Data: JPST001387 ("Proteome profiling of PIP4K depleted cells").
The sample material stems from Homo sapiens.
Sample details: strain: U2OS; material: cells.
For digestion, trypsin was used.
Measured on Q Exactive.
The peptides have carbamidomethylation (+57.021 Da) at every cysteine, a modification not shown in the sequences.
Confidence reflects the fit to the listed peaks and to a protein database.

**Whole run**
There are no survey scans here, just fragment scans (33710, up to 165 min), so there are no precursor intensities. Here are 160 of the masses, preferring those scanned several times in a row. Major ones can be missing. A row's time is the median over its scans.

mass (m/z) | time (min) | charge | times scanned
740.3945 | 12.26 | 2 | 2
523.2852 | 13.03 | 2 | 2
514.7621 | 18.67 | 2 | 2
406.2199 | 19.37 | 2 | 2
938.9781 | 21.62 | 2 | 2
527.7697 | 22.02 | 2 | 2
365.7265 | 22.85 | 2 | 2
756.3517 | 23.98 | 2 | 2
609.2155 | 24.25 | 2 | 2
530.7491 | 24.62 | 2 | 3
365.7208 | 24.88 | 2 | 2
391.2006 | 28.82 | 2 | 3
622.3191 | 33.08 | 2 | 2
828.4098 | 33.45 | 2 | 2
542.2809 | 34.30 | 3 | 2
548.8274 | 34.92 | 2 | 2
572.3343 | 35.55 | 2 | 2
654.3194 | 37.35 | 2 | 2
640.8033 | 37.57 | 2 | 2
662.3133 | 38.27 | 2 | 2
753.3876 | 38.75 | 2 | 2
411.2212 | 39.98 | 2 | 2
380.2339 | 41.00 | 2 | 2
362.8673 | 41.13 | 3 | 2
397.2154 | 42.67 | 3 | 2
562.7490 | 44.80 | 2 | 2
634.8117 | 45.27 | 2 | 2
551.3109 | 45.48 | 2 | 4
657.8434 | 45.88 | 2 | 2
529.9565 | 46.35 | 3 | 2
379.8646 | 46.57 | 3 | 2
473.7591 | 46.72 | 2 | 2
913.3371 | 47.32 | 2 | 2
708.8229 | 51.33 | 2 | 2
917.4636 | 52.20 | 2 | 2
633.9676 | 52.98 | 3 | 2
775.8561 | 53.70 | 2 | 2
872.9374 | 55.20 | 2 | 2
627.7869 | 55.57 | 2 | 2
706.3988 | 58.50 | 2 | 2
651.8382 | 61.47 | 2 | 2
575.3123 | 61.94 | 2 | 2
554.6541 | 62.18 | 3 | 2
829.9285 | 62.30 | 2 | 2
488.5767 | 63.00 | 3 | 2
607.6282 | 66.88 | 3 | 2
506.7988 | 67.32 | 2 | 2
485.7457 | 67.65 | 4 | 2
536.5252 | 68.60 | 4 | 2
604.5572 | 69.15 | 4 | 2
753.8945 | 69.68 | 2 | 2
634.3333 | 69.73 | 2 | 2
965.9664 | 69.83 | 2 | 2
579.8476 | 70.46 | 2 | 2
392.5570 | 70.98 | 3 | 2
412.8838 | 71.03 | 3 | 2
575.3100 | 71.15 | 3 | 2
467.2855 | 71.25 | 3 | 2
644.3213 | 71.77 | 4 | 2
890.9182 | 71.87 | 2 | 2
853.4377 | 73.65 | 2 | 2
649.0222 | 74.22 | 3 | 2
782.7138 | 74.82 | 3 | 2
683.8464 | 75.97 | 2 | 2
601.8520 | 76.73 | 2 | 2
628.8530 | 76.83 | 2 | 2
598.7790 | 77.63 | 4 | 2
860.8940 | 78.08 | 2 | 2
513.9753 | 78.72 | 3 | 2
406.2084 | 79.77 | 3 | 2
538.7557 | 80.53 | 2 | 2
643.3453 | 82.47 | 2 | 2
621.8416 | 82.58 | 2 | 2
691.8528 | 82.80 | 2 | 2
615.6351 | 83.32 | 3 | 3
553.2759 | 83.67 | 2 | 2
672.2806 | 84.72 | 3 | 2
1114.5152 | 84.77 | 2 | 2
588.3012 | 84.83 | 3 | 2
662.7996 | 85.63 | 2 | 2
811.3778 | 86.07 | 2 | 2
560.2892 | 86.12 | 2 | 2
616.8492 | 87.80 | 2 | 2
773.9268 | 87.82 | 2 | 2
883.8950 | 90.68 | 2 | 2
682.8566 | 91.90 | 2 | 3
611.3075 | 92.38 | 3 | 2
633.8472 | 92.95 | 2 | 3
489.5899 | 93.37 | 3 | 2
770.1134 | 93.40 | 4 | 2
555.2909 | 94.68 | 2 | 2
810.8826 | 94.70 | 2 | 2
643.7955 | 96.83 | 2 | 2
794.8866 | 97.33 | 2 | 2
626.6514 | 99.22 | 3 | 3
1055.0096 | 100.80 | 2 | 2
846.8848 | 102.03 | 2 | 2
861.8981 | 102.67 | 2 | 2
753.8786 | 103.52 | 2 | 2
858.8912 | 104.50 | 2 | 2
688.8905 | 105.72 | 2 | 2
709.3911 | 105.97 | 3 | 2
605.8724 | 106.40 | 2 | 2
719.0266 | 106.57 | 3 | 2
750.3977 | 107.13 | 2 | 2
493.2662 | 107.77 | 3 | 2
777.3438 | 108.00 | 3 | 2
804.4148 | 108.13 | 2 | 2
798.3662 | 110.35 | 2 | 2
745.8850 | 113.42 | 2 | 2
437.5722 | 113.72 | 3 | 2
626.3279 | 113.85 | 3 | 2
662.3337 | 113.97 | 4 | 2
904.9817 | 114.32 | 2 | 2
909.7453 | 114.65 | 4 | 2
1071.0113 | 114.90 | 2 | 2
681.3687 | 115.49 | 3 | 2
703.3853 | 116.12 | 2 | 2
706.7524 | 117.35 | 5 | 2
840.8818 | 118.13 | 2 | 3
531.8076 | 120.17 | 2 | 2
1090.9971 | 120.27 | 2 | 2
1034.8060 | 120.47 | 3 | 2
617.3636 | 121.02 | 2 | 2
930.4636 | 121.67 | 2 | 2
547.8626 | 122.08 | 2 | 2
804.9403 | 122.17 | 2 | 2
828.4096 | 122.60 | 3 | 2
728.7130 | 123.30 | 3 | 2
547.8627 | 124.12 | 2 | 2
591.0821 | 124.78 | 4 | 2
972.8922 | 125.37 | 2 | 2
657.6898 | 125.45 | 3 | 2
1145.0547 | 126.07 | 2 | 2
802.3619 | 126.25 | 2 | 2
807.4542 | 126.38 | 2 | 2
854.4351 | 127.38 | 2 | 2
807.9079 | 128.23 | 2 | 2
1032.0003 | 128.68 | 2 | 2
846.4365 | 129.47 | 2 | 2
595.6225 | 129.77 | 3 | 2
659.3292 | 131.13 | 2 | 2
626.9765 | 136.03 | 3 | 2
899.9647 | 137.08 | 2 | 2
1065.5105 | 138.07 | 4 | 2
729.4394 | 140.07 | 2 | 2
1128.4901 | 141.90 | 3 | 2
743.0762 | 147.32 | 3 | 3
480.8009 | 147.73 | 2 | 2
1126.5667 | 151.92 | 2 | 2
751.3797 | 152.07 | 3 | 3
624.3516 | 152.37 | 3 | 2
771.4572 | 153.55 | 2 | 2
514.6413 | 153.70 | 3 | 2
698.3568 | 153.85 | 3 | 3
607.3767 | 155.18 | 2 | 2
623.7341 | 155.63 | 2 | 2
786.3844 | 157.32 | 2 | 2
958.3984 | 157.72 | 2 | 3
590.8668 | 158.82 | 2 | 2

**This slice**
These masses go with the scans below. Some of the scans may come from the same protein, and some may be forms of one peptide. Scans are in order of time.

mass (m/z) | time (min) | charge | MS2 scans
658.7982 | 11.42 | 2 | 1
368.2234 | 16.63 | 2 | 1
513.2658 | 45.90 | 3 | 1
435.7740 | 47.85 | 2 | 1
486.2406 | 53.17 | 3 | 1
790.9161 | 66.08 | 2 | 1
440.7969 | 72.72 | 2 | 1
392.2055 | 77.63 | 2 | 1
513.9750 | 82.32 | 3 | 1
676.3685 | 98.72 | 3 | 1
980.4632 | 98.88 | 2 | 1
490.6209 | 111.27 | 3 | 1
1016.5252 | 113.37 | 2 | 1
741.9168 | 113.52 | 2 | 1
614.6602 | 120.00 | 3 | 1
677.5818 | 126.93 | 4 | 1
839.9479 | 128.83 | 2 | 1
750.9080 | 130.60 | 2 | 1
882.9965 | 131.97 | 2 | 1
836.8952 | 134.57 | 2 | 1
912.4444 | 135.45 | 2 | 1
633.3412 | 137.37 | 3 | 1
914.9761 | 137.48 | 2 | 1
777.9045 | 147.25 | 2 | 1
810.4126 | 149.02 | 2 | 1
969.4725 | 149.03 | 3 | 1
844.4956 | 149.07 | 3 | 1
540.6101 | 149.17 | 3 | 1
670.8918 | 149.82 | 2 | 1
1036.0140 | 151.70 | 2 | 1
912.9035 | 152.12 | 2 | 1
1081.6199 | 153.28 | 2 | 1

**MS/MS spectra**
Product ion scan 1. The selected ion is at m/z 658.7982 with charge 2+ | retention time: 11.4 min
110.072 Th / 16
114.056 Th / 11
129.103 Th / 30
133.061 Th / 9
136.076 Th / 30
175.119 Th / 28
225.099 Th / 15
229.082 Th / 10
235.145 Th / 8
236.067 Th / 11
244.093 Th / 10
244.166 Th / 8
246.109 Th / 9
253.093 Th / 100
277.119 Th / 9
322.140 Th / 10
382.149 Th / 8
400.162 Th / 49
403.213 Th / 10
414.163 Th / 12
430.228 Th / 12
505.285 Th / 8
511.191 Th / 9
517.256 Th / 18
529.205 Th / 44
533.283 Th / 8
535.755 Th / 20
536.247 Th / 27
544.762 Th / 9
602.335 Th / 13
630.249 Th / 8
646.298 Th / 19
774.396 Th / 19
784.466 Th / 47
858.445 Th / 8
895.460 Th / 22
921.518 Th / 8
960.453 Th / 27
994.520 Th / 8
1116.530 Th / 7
Sequences that fit:
* [Acetyl]-ADQGEKENPMR (secure)
Source protein: a variant or close relative of Large ribosomal subunit protein uL5 (RPL11, P62913)
Marked peaks: {"b1": 114.056, "y1": 175.119, "b2": 229.082, "y3": 403.213, "b4": 414.163, "y4": 517.256, "y9-H2O²⁺": 535.755, "y9-NH3²⁺": 536.247, "y9²⁺": 544.762, "y5": 646.298, "y6": 774.396, "y8": 960.453}

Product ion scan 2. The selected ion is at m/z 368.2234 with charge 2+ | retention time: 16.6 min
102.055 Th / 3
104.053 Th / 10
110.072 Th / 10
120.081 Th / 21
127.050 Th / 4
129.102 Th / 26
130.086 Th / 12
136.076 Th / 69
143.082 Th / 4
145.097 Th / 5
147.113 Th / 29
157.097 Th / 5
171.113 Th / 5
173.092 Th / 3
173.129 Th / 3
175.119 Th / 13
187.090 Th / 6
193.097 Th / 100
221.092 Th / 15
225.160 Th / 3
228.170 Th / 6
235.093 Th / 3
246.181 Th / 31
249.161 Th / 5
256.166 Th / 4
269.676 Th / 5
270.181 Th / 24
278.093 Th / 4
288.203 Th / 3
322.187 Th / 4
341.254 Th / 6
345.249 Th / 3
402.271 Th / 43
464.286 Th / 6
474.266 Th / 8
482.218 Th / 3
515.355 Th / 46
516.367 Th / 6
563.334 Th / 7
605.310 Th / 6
Sequences that fit:
* GYIGVVK (secure)
Source protein: Transcription elongation factor SPT5 (SUPT5H, O00267)
Marked peaks: {"y1-H2O": 129.102, "y1-NH3": 130.086, "immonium Y": 136.076, "y1": 147.113, "internal GV": 157.097, "internal IG": 171.113, "a2": 193.097, "b2": 221.092, "y2-H2O": 228.170, "y2": 246.181, "internal GVV": 256.166, "internal IGV": 270.181, "y3": 345.249, "y4": 402.271, "y5": 515.355}

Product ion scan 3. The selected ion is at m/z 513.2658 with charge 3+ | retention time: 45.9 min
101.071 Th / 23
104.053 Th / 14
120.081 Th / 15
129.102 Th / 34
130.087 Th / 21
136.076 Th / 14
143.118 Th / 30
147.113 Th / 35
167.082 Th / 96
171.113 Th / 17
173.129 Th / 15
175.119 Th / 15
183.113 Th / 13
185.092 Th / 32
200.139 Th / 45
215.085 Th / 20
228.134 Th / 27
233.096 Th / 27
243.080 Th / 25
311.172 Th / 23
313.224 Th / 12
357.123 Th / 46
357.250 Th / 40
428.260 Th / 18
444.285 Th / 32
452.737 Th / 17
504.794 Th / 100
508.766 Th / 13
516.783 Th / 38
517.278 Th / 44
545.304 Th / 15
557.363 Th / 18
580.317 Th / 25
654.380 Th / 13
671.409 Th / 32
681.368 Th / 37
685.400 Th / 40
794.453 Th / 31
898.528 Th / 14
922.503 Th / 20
Sequences that fit:
* EMNIQQLTNYRK (probable)
Source protein: Calretinin (CALB2, P22676)
Marked peaks: {"immonium Q": 101.071, "immonium M": 104.053, "y1-H2O": 129.102, "y1-NH3": 130.087, "immonium Y": 136.076, "y1": 147.113, "a2": 233.096, "b2-H2O": 243.080, "b3-H2O": 357.123, "y8-H2O²⁺": 516.783, "y8-NH3²⁺": 517.278, "y4": 580.317, "y5": 681.368, "y6": 794.453, "y7": 922.503}
Apparently also in the isolation window: QGGLNLSPLK [z=2] - y3 357.250, y4 444.285, y5 557.363, y6 671.409

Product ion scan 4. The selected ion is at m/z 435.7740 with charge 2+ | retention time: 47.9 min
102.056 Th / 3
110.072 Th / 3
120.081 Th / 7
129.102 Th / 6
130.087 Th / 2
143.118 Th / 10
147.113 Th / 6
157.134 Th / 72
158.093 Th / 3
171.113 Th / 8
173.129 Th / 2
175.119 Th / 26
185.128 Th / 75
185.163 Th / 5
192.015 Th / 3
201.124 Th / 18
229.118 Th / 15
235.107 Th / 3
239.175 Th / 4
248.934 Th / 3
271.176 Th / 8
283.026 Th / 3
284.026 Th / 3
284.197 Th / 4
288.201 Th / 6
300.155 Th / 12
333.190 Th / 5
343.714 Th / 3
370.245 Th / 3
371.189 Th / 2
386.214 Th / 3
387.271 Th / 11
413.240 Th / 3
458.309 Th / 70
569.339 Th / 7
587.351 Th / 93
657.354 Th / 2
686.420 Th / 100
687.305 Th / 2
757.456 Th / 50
Sequences that fit:
* LAVEAVLR (secure)
Source protein: T-complex protein 1 subunit beta (CCT2, P78371)
Marked peaks: {"immonium E": 102.056, "internal AV-CO": 143.118, "a2": 157.134, "y1-NH3": 158.093, "internal AV": 171.113, "y1": 175.119, "b2": 185.128, "internal VE-CO": 201.124, "internal VE": 229.118, "y2-NH3": 271.176, "b3": 284.197, "y2": 288.201, "internal AVE": 300.155, "y6²⁺": 343.714, "y3-NH3": 370.245, "internal AVEA": 371.189, "y3": 387.271, "b4": 413.240, "y4": 458.309, "y5-H2O": 569.339, "y5": 587.351, "y6": 686.420, "y7": 757.456}

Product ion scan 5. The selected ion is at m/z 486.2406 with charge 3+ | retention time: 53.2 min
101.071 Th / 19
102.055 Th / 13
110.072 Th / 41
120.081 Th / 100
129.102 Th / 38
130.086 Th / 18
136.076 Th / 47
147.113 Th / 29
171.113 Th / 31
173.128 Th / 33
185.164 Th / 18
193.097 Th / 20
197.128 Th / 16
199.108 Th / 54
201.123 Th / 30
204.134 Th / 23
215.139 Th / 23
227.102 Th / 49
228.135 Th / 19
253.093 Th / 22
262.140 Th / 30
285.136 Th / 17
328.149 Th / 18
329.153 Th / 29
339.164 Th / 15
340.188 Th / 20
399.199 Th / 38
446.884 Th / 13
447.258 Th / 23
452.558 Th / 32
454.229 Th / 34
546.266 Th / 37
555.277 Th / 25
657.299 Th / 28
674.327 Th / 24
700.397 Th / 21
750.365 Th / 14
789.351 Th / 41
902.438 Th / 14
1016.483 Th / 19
Sequences that fit:
* TPELNLDQFHDK (secure)
Source protein: Calnexin (CANX, P27824)
Marked peaks: {"immonium Q": 101.071, "immonium E": 102.055, "immonium H": 110.072, "immonium F": 120.081, "y1-H2O": 129.102, "y1-NH3": 130.086, "y1": 147.113, "a2": 171.113, "b2": 199.108, "internal PE": 227.102, "internal LN": 228.135, "internal HD": 253.093, "y2": 262.140, "internal FH": 285.136, "b3": 328.149, "y5-NH3²⁺": 329.153, "internal PEL": 340.188, "y3": 399.199, "y11³⁺": 452.558, "internal PELN": 454.229, "y4": 546.266, "b5": 555.277, "y5-NH3": 657.299, "y5": 674.327, "y6": 789.351, "y7": 902.438, "y8": 1016.483}

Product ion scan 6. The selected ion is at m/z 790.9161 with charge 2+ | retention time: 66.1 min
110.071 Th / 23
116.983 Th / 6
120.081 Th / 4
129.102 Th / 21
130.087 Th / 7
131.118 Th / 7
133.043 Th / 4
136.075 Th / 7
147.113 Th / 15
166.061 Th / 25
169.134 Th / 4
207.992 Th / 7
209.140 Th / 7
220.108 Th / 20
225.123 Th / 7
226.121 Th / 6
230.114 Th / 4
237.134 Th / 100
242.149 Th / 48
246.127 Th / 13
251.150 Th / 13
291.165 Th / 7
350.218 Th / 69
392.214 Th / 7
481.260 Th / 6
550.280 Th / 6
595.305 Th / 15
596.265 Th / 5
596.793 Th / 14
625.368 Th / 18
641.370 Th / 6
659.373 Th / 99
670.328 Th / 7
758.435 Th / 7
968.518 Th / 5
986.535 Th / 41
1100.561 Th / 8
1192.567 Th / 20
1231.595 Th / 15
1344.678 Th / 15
Sequences that fit:
* VHLMNPMVPGLTGSK (secure)
Source protein: Tyrosine--tRNA ligase, cytoplasmic (YARS1, P54577)
Marked peaks: {"immonium H": 110.071, "y1-H2O": 129.102, "y1-NH3": 130.087, "y1": 147.113, "a2": 209.140, "b2": 237.134, "internal HL": 251.150, "y3": 291.165, "b3": 350.218, "y4": 392.214, "b4": 481.260, "b5": 595.305, "y7-H2O": 641.370, "y7": 659.373, "y8": 758.435, "y10-H2O": 968.518, "y10": 986.535, "y11": 1100.561, "y12": 1231.595, "y13": 1344.678}

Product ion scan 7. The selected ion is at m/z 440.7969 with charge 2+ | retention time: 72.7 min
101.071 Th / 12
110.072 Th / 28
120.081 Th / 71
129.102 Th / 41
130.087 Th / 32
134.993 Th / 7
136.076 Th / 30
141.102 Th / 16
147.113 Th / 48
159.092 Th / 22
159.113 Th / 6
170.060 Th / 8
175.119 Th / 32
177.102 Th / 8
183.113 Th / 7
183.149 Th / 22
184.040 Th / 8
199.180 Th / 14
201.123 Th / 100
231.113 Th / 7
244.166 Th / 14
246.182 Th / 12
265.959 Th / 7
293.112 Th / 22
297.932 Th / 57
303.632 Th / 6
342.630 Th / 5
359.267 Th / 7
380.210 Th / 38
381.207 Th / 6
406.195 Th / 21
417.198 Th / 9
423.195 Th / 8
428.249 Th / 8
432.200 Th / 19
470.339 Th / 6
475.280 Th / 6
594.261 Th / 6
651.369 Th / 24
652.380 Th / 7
Sequences that fit: unidentified

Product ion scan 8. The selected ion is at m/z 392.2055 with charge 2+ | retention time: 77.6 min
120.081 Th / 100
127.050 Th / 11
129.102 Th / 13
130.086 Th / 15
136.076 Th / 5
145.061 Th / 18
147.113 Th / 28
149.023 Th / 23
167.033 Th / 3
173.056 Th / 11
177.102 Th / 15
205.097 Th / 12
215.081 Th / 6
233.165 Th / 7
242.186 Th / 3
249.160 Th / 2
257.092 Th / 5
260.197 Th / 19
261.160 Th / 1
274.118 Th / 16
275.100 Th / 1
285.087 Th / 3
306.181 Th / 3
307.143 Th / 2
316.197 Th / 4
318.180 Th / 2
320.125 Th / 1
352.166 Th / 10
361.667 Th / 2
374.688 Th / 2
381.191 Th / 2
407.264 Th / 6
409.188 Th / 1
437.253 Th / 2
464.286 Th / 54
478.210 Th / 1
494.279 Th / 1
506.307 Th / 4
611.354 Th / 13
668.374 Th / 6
Sequences that fit:
* DGFGFIK (secure)
Source protein: Cold shock domain-containing protein E1 (CSDE1, O75534)
Marked peaks: {"immonium F": 120.081, "y1-H2O": 129.102, "y1-NH3": 130.086, "a2": 145.061, "y1": 147.113, "b2": 173.056, "internal GF-CO": 177.102, "internal GF": 205.097, "internal FI-CO": 233.165, "y2-H2O": 242.186, "y2": 260.197, "internal FI": 261.160, "y5²⁺": 306.181, "internal GFI": 318.180, "b3": 320.125, "internal FGF": 352.166, "y3": 407.264, "internal GFGF": 409.188, "y4": 464.286, "y5": 611.354, "y6": 668.374}

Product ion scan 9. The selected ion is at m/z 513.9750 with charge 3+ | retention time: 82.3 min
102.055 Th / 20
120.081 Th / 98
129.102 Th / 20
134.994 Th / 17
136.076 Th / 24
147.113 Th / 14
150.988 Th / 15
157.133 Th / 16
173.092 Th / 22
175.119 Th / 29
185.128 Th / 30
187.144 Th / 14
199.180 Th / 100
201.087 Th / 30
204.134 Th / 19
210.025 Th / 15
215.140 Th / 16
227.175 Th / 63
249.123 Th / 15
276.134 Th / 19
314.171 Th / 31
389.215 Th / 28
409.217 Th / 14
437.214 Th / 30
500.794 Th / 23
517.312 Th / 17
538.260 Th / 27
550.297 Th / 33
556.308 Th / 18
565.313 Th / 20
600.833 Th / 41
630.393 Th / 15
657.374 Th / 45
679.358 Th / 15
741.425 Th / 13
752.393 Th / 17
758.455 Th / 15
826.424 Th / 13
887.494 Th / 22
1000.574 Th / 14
Sequences that fit:
* ILLAELEQLKGQGK (secure)
Source protein: Vimentin (VIM, P08670)
Marked peaks: {"immonium E": 102.055, "y1-H2O": 129.102, "y1": 147.113, "internal LA-CO": 157.133, "internal AE-CO": 173.092, "internal LA": 185.128, "a2": 199.180, "internal AE": 201.087, "y2": 204.134, "b2": 227.175, "internal LAE": 314.171, "y4": 389.215, "y9²⁺": 500.794, "y5": 517.312, "y10-H2O²⁺": 556.308, "y10²⁺": 565.313, "y11²⁺": 600.833, "y6": 630.393, "y12²⁺": 657.374, "y7-NH3": 741.425, "y7": 758.455, "y8": 887.494, "y9": 1000.574}

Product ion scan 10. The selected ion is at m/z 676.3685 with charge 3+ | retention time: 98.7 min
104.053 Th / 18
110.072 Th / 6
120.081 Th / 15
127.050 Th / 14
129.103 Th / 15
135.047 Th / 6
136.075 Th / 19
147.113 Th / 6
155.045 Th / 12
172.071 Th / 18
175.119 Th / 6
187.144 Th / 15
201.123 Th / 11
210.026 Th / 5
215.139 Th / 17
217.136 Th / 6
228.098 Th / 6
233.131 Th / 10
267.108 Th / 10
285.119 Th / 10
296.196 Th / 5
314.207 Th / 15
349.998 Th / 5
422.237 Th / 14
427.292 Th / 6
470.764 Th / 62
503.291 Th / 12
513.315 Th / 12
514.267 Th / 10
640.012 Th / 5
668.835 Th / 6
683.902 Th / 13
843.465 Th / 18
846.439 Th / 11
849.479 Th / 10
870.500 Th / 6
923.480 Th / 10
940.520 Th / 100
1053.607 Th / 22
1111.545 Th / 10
Sequences that fit:
* GNGTSMISLIIPPKDQISR (probable)
Source protein: Eukaryotic peptide chain release factor subunit 1 (ETF1, P62495)
Marked peaks: {"immonium M": 104.053, "b2-NH3": 155.045, "b2": 172.071, "y1": 175.119, "internal IS": 201.123, "internal ISL-H2O": 296.196, "internal ISL": 314.207, "y7²⁺": 422.237, "internal ISLI": 427.292, "y8²⁺": 470.764, "y4": 503.291, "y12²⁺": 683.902, "y7": 843.465, "y15²⁺": 849.479, "y8-NH3": 923.480, "y8": 940.520, "y9": 1053.607}

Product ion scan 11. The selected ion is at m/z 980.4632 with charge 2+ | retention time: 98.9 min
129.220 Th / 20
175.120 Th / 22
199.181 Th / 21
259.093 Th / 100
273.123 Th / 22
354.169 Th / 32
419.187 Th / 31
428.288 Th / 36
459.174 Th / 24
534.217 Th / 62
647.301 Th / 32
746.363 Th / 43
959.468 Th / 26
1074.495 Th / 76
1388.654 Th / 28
Sequences that fit:
* EEIEASNIDNVVLDEDR (secure)
Source protein: Transcription elongation factor SPT5 (SUPT5H, O00267)
Marked peaks: {"y1": 175.120, "b2": 259.093, "y2-NH3": 273.123, "b3-H2O": 354.169, "y3": 419.187, "y4": 534.217, "y5": 647.301, "y6": 746.363, "y8": 959.468, "y9": 1074.495, "y12": 1388.654}

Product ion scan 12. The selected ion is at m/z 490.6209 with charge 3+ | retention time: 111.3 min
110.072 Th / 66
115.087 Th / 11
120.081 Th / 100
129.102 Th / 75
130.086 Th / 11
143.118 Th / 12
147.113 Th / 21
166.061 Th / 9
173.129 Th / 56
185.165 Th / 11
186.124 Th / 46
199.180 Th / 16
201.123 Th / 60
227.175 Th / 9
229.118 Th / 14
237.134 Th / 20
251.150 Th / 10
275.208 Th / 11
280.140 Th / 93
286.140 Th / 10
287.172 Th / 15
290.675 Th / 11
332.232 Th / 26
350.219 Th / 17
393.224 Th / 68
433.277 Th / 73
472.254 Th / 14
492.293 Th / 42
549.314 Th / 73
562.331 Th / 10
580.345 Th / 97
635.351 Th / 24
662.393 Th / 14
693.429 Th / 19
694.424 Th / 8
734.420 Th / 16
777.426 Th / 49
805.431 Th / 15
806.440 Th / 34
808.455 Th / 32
Sequences that fit:
* [Carbamyl]-VHLVGIDIFTGKK (probable)
Source protein: Eukaryotic translation initiation factor 5A-1 (EIF5A, P63241) (or a close relative)
Marked peaks: {"immonium H": 110.072, "a1": 115.087, "immonium F": 120.081, "y1-H2O": 129.102, "y1-NH3": 130.086, "y1": 147.113, "internal GK": 186.124, "internal ID-CO": 201.123, "internal ID": 229.118, "internal HL": 251.150, "y2": 275.208, "b2": 280.140, "internal GID": 286.140, "internal TGK": 287.172, "y5²⁺": 290.675, "y3": 332.232, "internal HLV": 350.219, "b3": 393.224, "y4": 433.277, "b4": 492.293, "b5": 549.314, "y5-H2O": 562.331, "y5": 580.345, "b6": 662.393, "y6": 693.429, "b7": 777.426, "y7": 808.455}

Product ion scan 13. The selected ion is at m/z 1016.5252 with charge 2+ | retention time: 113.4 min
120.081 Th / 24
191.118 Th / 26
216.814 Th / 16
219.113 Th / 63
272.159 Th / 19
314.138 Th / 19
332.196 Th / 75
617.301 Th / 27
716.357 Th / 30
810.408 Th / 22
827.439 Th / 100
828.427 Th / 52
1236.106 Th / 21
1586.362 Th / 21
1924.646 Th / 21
Sequences that fit:
* AFLASPEYVNLPINGNGKQ (probable)
Source protein: Glutathione S-transferase P (GSTP1, P09211)
Marked peaks: {"immonium F": 120.081, "a2": 191.118, "b2": 219.113, "internal LAS": 272.159, "b3": 332.196, "y6": 617.301, "b7": 716.357, "y8-NH3": 810.408, "y8": 827.439}

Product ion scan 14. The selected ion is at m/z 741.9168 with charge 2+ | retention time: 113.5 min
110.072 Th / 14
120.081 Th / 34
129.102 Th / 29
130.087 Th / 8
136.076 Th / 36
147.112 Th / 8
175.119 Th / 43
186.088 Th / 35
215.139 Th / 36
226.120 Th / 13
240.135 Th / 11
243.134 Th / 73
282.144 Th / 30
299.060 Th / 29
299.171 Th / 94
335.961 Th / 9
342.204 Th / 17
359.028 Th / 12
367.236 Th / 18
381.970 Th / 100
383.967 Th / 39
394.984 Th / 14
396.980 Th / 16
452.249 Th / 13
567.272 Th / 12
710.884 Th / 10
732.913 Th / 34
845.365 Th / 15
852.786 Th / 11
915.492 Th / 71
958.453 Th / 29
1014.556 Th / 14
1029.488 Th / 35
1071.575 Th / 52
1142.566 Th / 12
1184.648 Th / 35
Sequences that fit:
* QGLIGVGLINVEDR (probable)
Source protein: Protein strawberry notch homolog 1 (SBNO1, A3KN83)
Marked peaks: {"y1": 175.119, "b2": 186.088, "b3-NH3": 282.144, "b3": 299.171, "b5-NH3": 452.249, "p-H2O²⁺": 732.913, "y8": 915.492, "y9": 1014.556, "y10": 1071.575}

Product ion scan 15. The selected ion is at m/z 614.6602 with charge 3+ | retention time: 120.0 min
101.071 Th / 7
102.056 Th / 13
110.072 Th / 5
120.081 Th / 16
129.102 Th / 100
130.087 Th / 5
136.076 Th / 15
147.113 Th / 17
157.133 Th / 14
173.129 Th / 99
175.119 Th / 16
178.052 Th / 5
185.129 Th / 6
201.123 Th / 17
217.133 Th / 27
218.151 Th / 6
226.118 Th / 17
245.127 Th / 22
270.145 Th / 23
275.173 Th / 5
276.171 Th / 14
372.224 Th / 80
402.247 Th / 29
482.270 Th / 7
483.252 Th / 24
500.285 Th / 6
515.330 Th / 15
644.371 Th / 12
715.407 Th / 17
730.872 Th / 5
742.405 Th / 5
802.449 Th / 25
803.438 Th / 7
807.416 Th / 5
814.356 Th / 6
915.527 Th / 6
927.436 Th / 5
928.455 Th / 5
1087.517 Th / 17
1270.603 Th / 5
Sequences that fit:
* ALEEQNELLSAELGGLR (secure)
Source protein: Nestin (NES, P48681)
Marked peaks: {"immonium Q": 101.071, "immonium E": 102.056, "a2": 157.133, "y1": 175.119, "b2": 185.129, "y4": 402.247, "y5": 515.330, "y6": 644.371, "y7": 715.407, "y8": 802.449, "b7": 814.356, "y9": 915.527, "b8": 927.436}

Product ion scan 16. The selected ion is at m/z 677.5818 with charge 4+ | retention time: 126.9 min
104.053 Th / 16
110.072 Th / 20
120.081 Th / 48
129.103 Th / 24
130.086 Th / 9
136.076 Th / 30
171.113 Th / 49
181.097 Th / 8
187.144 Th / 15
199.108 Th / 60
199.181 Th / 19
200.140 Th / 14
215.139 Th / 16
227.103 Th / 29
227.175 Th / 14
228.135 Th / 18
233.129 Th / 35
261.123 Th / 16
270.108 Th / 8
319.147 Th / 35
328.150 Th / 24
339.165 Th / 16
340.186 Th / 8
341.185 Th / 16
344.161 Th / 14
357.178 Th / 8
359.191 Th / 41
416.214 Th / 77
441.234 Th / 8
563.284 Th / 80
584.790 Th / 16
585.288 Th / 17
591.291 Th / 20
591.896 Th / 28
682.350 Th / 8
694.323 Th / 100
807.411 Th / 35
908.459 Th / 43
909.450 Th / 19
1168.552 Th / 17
Sequences that fit:
* TPELNLDQFHDKTPYTIMFGPDK (probable)
Source protein: Calnexin (CANX, P27824)
Marked peaks: {"immonium M": 104.053, "immonium H": 110.072, "immonium F": 120.081, "y1-H2O": 129.103, "y1-NH3": 130.086, "immonium Y": 136.076, "a2": 171.113, "b2-H2O": 181.097, "internal TI-CO": 187.144, "b2": 199.108, "internal LN-CO": 200.140, "internal TI": 215.139, "internal PE": 227.103, "internal LN": 228.135, "internal PY-CO": 233.129, "internal PY": 261.123, "internal GPD": 270.108, "b3": 328.150, "internal ELN-H2O": 339.165, "internal PEL": 340.186, "y3-H2O": 341.185, "internal ELN": 357.178, "y3": 359.191, "y4": 416.214, "b4": 441.234, "y5": 563.284, "y10²⁺": 584.790, "y10²⁺ M+1": 585.288, "y6": 694.323, "y7": 807.411, "y8": 908.459}

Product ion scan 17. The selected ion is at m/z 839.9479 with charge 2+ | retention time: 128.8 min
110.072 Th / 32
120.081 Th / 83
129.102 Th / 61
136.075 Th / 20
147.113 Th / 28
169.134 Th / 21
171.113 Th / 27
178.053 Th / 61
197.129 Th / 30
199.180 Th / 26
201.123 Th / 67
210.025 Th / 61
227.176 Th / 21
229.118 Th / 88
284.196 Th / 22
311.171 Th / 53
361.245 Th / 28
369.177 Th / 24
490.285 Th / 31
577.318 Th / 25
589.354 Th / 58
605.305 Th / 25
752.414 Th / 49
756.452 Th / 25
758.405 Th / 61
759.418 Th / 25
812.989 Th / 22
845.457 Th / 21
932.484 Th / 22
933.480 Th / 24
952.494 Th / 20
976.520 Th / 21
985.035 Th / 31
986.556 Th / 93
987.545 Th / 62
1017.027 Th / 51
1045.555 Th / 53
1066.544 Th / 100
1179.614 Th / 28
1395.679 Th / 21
Sequences that fit:
* LGLTDINEAYVETLK (secure)
Source protein: Cysteine protease ATG4B (ATG4B, Q9Y4P1)
Marked peaks: {"y1-H2O": 129.102, "immonium Y": 136.075, "y1": 147.113, "b2": 171.113, "b3": 284.196, "y3": 361.245, "y4": 490.285, "y5": 589.354, "y6": 752.414, "y8": 952.494, "y9": 1066.544, "y10": 1179.614, "y12": 1395.679}

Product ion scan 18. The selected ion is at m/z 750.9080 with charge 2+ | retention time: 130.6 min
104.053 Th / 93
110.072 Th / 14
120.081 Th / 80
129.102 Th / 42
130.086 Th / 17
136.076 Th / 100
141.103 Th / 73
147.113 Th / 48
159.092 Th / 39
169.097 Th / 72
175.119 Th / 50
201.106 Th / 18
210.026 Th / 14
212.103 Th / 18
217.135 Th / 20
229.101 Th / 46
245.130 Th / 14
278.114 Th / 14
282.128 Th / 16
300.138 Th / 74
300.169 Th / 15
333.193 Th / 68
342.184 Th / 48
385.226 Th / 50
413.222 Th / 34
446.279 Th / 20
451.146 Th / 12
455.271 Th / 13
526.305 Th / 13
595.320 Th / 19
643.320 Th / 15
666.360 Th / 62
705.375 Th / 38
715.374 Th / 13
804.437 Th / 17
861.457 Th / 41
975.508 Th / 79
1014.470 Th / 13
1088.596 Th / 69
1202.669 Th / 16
Sequences that fit:
* APMILNGVCVIWK (secure)
Source protein: Core-binding factor subunit beta (CBFB, Q13951)
Marked peaks: {"immonium M": 104.053, "y1-H2O": 129.102, "y1-NH3": 130.086, "a2": 141.103, "y1": 147.113, "immonium W": 159.092, "b2": 169.097, "internal PM-CO": 201.106, "internal MI-CO": 217.135, "internal PM": 229.101, "internal MI": 245.130, "b3-H2O": 282.128, "b3": 300.138, "internal IW": 300.169, "y2": 333.193, "internal PMI": 342.184, "a4": 385.226, "b4": 413.222, "y3": 446.279, "internal PMIL": 455.271, "b5": 526.305, "y5": 705.375, "y6": 804.437, "y7": 861.457, "y8": 975.508, "y9": 1088.596}

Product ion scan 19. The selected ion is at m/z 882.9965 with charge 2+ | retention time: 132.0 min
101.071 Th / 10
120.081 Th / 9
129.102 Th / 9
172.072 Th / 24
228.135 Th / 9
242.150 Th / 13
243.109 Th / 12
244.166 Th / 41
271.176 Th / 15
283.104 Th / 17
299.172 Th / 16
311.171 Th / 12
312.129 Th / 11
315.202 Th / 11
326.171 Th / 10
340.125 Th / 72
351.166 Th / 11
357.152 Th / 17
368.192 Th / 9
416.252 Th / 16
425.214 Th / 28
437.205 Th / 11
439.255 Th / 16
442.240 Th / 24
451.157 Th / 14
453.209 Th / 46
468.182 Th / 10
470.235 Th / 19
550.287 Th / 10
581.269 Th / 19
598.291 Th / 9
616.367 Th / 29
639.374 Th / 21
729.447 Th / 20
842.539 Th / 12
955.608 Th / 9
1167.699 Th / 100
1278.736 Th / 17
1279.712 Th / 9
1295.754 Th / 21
Sequences that fit:
* GNAGGIQPDLLISLTAPK (secure)
Source protein: NAD(P)H-hydrate epimerase (NAXE, Q8NCW5)
Marked peaks: {"immonium Q": 101.071, "y1-H2O": 129.102, "b2": 172.072, "internal GGI": 228.135, "internal IQ": 242.150, "b3": 243.109, "y2": 244.166, "b4-NH3": 283.104, "internal GIQ": 299.172, "y3": 315.202, "internal PDL": 326.171, "b5-NH3": 340.125, "b5": 357.152, "y4": 416.252, "internal PDLL": 439.255, "a6": 442.240, "b6-NH3": 453.209, "b6": 470.235, "b7-NH3": 581.269, "b7": 598.291, "y6": 616.367, "y12-H2O²⁺": 639.374, "y7": 729.447, "y8": 842.539, "y9": 955.608, "y11": 1167.699, "y12-NH3": 1278.736, "y12": 1295.754}

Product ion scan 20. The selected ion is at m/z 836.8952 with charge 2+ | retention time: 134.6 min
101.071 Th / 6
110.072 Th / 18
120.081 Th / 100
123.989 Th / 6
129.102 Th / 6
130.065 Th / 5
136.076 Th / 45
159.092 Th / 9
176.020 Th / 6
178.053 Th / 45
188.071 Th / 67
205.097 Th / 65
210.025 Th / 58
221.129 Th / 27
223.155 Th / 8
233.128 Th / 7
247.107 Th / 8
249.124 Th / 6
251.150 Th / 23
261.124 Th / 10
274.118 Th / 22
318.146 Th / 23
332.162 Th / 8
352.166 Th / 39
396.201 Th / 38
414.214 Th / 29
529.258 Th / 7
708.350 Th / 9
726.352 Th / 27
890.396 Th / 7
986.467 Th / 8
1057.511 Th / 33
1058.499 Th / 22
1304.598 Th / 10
Sequences that fit:
* HLYPNTPYAYTFW (secure)
Source protein: DNA repair nuclease/redox regulator APEX1 (APEX1, P27695)
Marked peaks: {"immonium H": 110.072, "immonium F": 120.081, "immonium Y": 136.076, "immonium W": 159.092, "y1": 205.097, "internal TF-CO": 221.129, "a2": 223.155, "internal YP-CO": 233.128, "internal TF": 249.124, "b2": 251.150, "internal YP": 261.124, "internal PYA": 332.162, "y2": 352.166, "b3-H2O": 396.201, "b3": 414.214, "b9²⁺": 529.258, "b6-H2O": 708.350, "b6": 726.352, "b8": 986.467, "b9": 1057.511, "b11-NH3": 1304.598}

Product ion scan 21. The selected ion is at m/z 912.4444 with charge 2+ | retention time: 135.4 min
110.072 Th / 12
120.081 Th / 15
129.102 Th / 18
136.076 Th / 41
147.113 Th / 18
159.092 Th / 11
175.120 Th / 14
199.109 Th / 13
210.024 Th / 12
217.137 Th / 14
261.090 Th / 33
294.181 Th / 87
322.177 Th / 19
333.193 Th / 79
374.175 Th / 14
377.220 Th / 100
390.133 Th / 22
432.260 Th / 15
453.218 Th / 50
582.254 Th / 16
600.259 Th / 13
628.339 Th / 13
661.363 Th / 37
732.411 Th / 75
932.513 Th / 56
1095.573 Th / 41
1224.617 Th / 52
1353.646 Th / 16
Sequences that fit:
* EPLMEEYSIATQVWK (secure)
Source protein: AMP deaminase 2 (AMPD2, Q01433)
Marked peaks: {"y1-H2O": 129.102, "immonium Y": 136.076, "y1": 147.113, "immonium W": 159.092, "a2": 199.109, "internal ME": 261.090, "b3-H2O": 322.177, "y2": 333.193, "internal MEE": 390.133, "y3": 432.260, "b4-H2O": 453.218, "b5-H2O": 582.254, "b5": 600.259, "y5": 661.363, "y6": 732.411, "y8": 932.513, "y9": 1095.573, "y10": 1224.617, "y11": 1353.646}

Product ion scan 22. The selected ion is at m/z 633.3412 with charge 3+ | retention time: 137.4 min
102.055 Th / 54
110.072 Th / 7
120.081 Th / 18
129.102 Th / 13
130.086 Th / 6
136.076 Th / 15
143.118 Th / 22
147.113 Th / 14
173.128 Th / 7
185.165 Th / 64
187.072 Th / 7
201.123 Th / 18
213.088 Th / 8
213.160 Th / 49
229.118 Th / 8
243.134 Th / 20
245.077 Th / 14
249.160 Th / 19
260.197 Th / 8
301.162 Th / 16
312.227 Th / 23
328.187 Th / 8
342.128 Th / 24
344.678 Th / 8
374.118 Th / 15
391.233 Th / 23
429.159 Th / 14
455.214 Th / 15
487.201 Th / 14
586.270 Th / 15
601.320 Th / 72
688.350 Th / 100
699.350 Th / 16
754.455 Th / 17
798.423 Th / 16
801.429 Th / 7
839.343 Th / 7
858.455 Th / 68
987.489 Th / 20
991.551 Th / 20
Sequences that fit:
* LVVLDEELEGISPDELK (secure)
Source protein: Glia maturation factor beta (GMFB, P60983)
Marked peaks: {"immonium E": 102.055, "y1-H2O": 129.102, "y1-NH3": 130.086, "y1": 147.113, "internal IS-CO": 173.128, "a2": 185.165, "internal EG": 187.072, "internal IS": 201.123, "internal PD": 213.088, "b2": 213.160, "internal LD": 229.118, "internal EL": 243.134, "internal DE": 245.077, "y2": 260.197, "y5²⁺": 301.162, "b3": 312.227, "internal VLD": 328.187, "internal PDE": 342.128, "y6²⁺": 344.678, "internal DEE": 374.118, "internal SPDE": 429.159, "internal PDEL": 455.214, "internal LDEE": 487.201, "y5": 601.320, "y6": 688.350, "b7": 798.423, "y7": 801.429, "y8": 858.455, "y9": 987.489}

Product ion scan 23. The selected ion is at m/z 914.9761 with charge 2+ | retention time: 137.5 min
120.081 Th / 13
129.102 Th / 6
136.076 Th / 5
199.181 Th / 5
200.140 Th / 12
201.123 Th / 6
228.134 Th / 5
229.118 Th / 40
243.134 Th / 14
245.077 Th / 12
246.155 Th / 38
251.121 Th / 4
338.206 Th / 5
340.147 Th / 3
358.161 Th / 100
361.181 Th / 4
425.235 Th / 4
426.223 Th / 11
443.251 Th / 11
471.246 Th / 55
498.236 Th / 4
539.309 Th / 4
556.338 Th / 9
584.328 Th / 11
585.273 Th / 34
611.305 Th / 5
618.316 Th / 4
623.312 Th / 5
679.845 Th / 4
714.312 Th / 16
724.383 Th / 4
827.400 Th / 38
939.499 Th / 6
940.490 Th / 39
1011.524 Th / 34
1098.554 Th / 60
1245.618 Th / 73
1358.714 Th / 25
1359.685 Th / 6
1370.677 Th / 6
Sequences that fit:
* DLLELETSM[Oxidation]KDLHIR (uncertain)
* DLELLETSM[Oxidation]KDLHIR (outside chance)
Two adjacent residues could be the other way round.
Source protein: Kinesin-like protein KIF27 (KIF27, Q86VH2), if the peptide is right
Marked peaks (top candidate): {"a2": 201.123, "b2": 229.118, "a4": 443.251, "b4": 471.246, "b5": 584.328, "y10²⁺": 623.312, "y11²⁺": 679.845, "y9-H2O": 1098.554, "y10": 1245.618, "y11": 1358.714}

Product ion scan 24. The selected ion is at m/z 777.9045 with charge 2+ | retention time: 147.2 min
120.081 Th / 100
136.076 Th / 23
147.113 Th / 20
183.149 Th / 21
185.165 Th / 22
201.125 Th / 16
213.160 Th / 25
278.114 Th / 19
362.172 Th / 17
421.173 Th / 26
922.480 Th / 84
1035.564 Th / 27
Sequences that fit:
* GTFDVIGLYEEAIK (probable)
Source protein: Cytoskeleton-associated protein 2-like (CKAP2L, Q8IYA6)
Marked peaks: {"immonium F": 120.081, "immonium Y": 136.076, "y1": 147.113, "internal VI-CO": 185.165, "internal VI": 213.160, "internal FDV": 362.172, "b4": 421.173, "y8": 922.480, "y9": 1035.564}

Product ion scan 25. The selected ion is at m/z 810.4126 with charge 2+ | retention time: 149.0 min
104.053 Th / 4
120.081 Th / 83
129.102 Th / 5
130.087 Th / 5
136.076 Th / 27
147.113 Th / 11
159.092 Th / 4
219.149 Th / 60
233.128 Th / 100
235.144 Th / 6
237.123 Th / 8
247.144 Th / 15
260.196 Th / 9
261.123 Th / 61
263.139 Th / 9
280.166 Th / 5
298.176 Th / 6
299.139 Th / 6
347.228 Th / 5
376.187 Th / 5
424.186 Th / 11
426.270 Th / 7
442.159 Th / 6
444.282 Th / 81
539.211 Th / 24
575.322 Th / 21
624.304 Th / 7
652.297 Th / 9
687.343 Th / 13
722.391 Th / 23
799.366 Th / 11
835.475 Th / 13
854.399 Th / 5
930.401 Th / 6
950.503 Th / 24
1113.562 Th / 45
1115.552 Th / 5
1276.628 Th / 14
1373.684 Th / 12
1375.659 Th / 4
Sequences that fit:
* FVPYYDLFMPSLK (probable)
* FVPYYDIFMPSLK (outside chance)
Leucine and isoleucine cannot be told apart here.
Source protein: Importin-5 (IPO5, O00410) (or a close relative)
Marked peaks (top candidate): {"immonium M": 104.053, "immonium F": 120.081, "y1-H2O": 129.102, "y1-NH3": 130.087, "immonium Y": 136.076, "y1": 147.113, "a2": 219.149, "internal PY-CO": 233.128, "b2": 247.144, "y2": 260.196, "internal PY": 261.123, "internal PSL-H2O": 280.166, "internal PSL": 298.176, "y3": 347.228, "internal DLF": 376.187, "internal PYY": 424.186, "y4-H2O": 426.270, "internal YYD": 442.159, "y4": 444.282, "internal PYYD": 539.211, "y5": 575.322, "internal PYYDL": 652.297, "y11²⁺": 687.343, "y6": 722.391, "internal PYYDLF": 799.366, "y7": 835.475, "y8": 950.503, "y9": 1113.562, "y10": 1276.628, "y11": 1373.684}

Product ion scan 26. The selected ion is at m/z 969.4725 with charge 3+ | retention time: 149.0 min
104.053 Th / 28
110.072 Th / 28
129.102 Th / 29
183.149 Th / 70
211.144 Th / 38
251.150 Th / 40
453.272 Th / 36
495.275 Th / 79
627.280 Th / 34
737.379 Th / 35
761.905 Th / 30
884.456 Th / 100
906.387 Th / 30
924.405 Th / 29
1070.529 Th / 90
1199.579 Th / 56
Sequences that fit:
* ETGQEHELIESMPLLEWFANNYKK (probable)
Source protein: Eukaryotic peptide chain release factor subunit 1 (ETF1, P62495)
Marked peaks: {"immonium M": 104.053, "immonium H": 110.072, "y1-H2O": 129.102, "internal PL-CO": 183.149, "internal PL": 211.144, "internal PLLE": 453.272, "b11²⁺": 627.280, "y6": 737.379, "y12²⁺": 761.905, "y7": 884.456, "b8-H2O": 906.387, "b8": 924.405, "y8": 1070.529, "y9": 1199.579}

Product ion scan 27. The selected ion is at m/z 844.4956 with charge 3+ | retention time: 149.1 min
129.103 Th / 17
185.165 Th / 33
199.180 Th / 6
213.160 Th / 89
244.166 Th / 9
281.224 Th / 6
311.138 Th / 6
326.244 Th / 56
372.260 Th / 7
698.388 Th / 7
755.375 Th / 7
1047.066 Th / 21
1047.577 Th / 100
Sequences that fit:
* VLLLPPDVSALATQAEIESIVKPK (uncertain)
Source protein: Reticulon-4 (RTN4, Q9NQC3), if the peptide is right
Marked peaks: {"y1-H2O": 129.103, "a2": 185.165, "b2": 213.160, "y2": 244.166, "b3": 326.244, "y3": 372.260}

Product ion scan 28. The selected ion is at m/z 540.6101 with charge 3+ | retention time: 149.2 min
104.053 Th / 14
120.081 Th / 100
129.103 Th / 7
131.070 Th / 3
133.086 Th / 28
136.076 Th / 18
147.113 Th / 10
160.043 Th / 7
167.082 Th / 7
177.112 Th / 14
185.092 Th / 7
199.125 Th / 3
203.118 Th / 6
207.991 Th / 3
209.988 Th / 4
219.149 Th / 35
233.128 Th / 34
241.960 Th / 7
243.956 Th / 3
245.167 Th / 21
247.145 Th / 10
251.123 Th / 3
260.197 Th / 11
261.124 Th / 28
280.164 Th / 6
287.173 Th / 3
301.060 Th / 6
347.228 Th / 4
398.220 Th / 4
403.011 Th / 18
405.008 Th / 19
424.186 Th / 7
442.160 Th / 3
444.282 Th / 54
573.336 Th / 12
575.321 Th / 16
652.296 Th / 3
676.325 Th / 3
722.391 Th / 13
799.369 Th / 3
The same neutral mass as scan 25, in a different charge state and at about the same time. Recurring here: scan 25's b2, y1, y2, y3, y4, y5 and y6.
Sequences that fit:
* FVPYYDLFMPSLK (probable)
* FVPYYDIFMPSLK (outside chance)
Leucine and isoleucine cannot be told apart here.
Source protein: Importin-5 (IPO5, O00410) (or a close relative)
Marked peaks (top candidate): {"immonium M": 104.053, "immonium F": 120.081, "y1-H2O": 129.103, "immonium Y": 136.076, "y1": 147.113, "internal PS-H2O": 167.082, "internal PS": 185.092, "a2": 219.149, "internal PY-CO": 233.128, "b2": 247.145, "y2": 260.197, "internal PY": 261.124, "y3": 347.228, "internal PYY": 424.186, "internal YYD": 442.160, "y4": 444.282, "y5": 575.321, "internal PYYDL": 652.296, "y6": 722.391, "internal PYYDLF": 799.369}

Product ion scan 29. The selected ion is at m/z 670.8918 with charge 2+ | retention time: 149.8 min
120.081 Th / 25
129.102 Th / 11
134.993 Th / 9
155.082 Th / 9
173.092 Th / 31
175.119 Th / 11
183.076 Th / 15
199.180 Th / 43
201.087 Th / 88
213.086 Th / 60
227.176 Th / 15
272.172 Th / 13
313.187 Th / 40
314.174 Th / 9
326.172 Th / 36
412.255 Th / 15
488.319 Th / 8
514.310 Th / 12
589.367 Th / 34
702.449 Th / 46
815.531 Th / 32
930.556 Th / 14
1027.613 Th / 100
Sequences that fit:
* EALPDILTSIIR (secure)
Source protein: Lon protease homolog 2, peroxisomal (LONP2, Q86WA8)
Marked peaks: {"a2": 173.092, "y1": 175.119, "b2-H2O": 183.076, "internal IL-CO": 199.180, "b2": 201.087, "internal PD": 213.086, "internal IL": 227.176, "b3": 314.174, "internal LPD": 326.172, "y4": 488.319, "y9²⁺": 514.310, "y5": 589.367, "y6": 702.449, "y7": 815.531, "y8": 930.556, "y9": 1027.613}

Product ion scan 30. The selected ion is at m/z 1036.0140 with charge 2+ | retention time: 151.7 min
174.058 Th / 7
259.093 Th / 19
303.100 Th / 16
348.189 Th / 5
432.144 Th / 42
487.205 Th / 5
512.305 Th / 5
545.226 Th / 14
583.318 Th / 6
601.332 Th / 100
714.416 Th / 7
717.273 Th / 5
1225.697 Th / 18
Sequences that fit:
* [Acetyl]-MEELDGEPTVTLIPGVNSK (secure)
Source protein: Nuclear pore complex protein Nup85 (NUP85, Q9BW27)
Marked peaks: {"b1": 174.058, "internal EE": 259.093, "b2": 303.100, "y3": 348.189, "b3": 432.144, "internal EELD": 487.205, "internal PTVTL": 512.305, "b4": 545.226, "y6-H2O": 583.318, "y6": 601.332, "y7": 714.416, "b6": 717.273}

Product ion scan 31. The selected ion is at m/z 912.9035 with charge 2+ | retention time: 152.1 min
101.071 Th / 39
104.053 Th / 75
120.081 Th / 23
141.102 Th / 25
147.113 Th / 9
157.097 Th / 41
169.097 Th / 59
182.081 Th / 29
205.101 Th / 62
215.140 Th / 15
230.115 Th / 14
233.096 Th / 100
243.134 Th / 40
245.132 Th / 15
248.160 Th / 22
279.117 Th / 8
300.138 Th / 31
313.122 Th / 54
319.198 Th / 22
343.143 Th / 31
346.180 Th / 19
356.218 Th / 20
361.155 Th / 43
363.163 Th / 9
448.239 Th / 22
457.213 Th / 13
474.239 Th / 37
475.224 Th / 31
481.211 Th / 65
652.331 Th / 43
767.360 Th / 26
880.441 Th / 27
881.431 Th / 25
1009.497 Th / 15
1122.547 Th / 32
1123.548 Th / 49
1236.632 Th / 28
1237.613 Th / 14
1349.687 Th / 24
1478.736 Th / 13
Sequences that fit: unidentified
Seems to contain ions of: TMLELLNQLDGFEATK [z=2] - y1 147.113, b2 233.096, y2 248.160, y3 319.198, b3 346.180, y4 448.239, b4 475.224, y6 652.331, y7 767.360, y8 880.441, y10 1122.547

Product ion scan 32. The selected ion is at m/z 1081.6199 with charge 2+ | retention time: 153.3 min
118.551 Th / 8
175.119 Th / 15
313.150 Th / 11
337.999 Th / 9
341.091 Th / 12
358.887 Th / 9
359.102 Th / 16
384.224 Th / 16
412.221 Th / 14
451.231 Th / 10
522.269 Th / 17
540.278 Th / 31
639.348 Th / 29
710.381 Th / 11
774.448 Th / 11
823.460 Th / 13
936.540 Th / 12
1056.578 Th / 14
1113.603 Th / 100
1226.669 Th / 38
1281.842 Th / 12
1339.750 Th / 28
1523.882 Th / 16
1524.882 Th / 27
Sequences that fit:
* PTGGVGAVALLIGPNAPLIFER (probable)
Source protein: Hydroxymethylglutaryl-CoA synthase, cytoplasmic (HMGCS1, Q01581)
Marked peaks: {"y1": 175.119, "b4": 313.150, "a5": 384.224, "b5": 412.221, "y3": 451.231, "b7-H2O": 522.269, "b7": 540.278, "b8": 639.348, "b9": 710.381, "y6": 774.448, "b10": 823.460, "b11": 936.540, "y9": 1056.578, "y10": 1113.603, "y11": 1226.669, "y12": 1339.750, "y14": 1523.882, "y14 M+1": 1524.882}

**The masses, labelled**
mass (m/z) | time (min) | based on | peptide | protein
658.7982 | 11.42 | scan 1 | [Acetyl]-ADQGEKENPMR | a variant or close relative of RPL11
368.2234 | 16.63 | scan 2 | GYIGVVK | SUPT5H
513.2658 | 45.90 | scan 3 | EMNIQQLTNYRK | CALB2
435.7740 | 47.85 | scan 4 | LAVEAVLR | CCT2
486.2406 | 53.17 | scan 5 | TPELNLDQFHDK | CANX
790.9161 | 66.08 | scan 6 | VHLMNPMVPGLTGSK | YARS1
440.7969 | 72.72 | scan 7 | unassigned | -
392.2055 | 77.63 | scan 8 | DGFGFIK | CSDE1
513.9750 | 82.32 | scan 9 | ILLAELEQLKGQGK | VIM
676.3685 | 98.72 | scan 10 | GNGTSMISLIIPPKDQISR | ETF1
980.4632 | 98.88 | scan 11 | EEIEASNIDNVVLDEDR | SUPT5H
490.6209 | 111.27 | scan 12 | [Carbamyl]-VHLVGIDIFTGKK | EIF5A (or a close relative)
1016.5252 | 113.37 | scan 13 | AFLASPEYVNLPINGNGKQ | GSTP1
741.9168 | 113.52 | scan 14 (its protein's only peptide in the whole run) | QGLIGVGLINVEDR | SBNO1 (rests on one peptide)
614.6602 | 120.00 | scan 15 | ALEEQNELLSAELGGLR | NES
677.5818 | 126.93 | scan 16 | TPELNLDQFHDKTPYTIMFGPDK | CANX
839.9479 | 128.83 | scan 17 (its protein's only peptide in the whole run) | LGLTDINEAYVETLK | ATG4B (rests on one peptide)
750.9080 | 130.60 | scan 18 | APMILNGVCVIWK | CBFB
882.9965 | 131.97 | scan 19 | GNAGGIQPDLLISLTAPK | NAXE
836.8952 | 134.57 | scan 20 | HLYPNTPYAYTFW | APEX1
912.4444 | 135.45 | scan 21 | EPLMEEYSIATQVWK | AMPD2
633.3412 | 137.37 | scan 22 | LVVLDEELEGISPDELK | GMFB
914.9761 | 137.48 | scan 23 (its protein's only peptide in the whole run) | DLLELETSM[Oxidation]KDLHIR (uncertain) | KIF27, if the peptide is right (rests on one peptide)
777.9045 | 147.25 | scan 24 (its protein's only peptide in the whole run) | GTFDVIGLYEEAIK | CKAP2L (rests on one peptide)
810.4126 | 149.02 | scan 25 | FVPYYDLFMPSLK | IPO5 (or a close relative)
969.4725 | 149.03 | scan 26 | ETGQEHELIESMPLLEWFANNYKK | ETF1
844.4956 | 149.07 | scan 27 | VLLLPPDVSALATQAEIESIVKPK (uncertain) | RTN4, if the peptide is right
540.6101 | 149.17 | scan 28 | FVPYYDLFMPSLK | IPO5 (or a close relative)
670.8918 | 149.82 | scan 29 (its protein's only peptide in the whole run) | EALPDILTSIIR | LONP2 (rests on one peptide)
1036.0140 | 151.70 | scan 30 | [Acetyl]-MEELDGEPTVTLIPGVNSK | NUP85
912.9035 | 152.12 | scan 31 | unassigned | -
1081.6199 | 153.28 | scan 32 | PTGGVGAVALLIGPNAPLIFER | HMGCS1

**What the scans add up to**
- Scans 2 and 11: 2 peptides of Transcription elongation factor SPT5 (SUPT5H, O00267). These scans cover residues 103-119 and 719-725 of its 1087 residues.
- Scans 5 and 16: 2 peptides of Calnexin (CANX, P27824). These scans cover residues 171-193 of its 592 residues.
- Scans 10 and 26: 2 peptides of Eukaryotic peptide chain release factor subunit 1 (ETF1, P62495). These scans cover residues 29-47 and 361-384 of its 437 residues.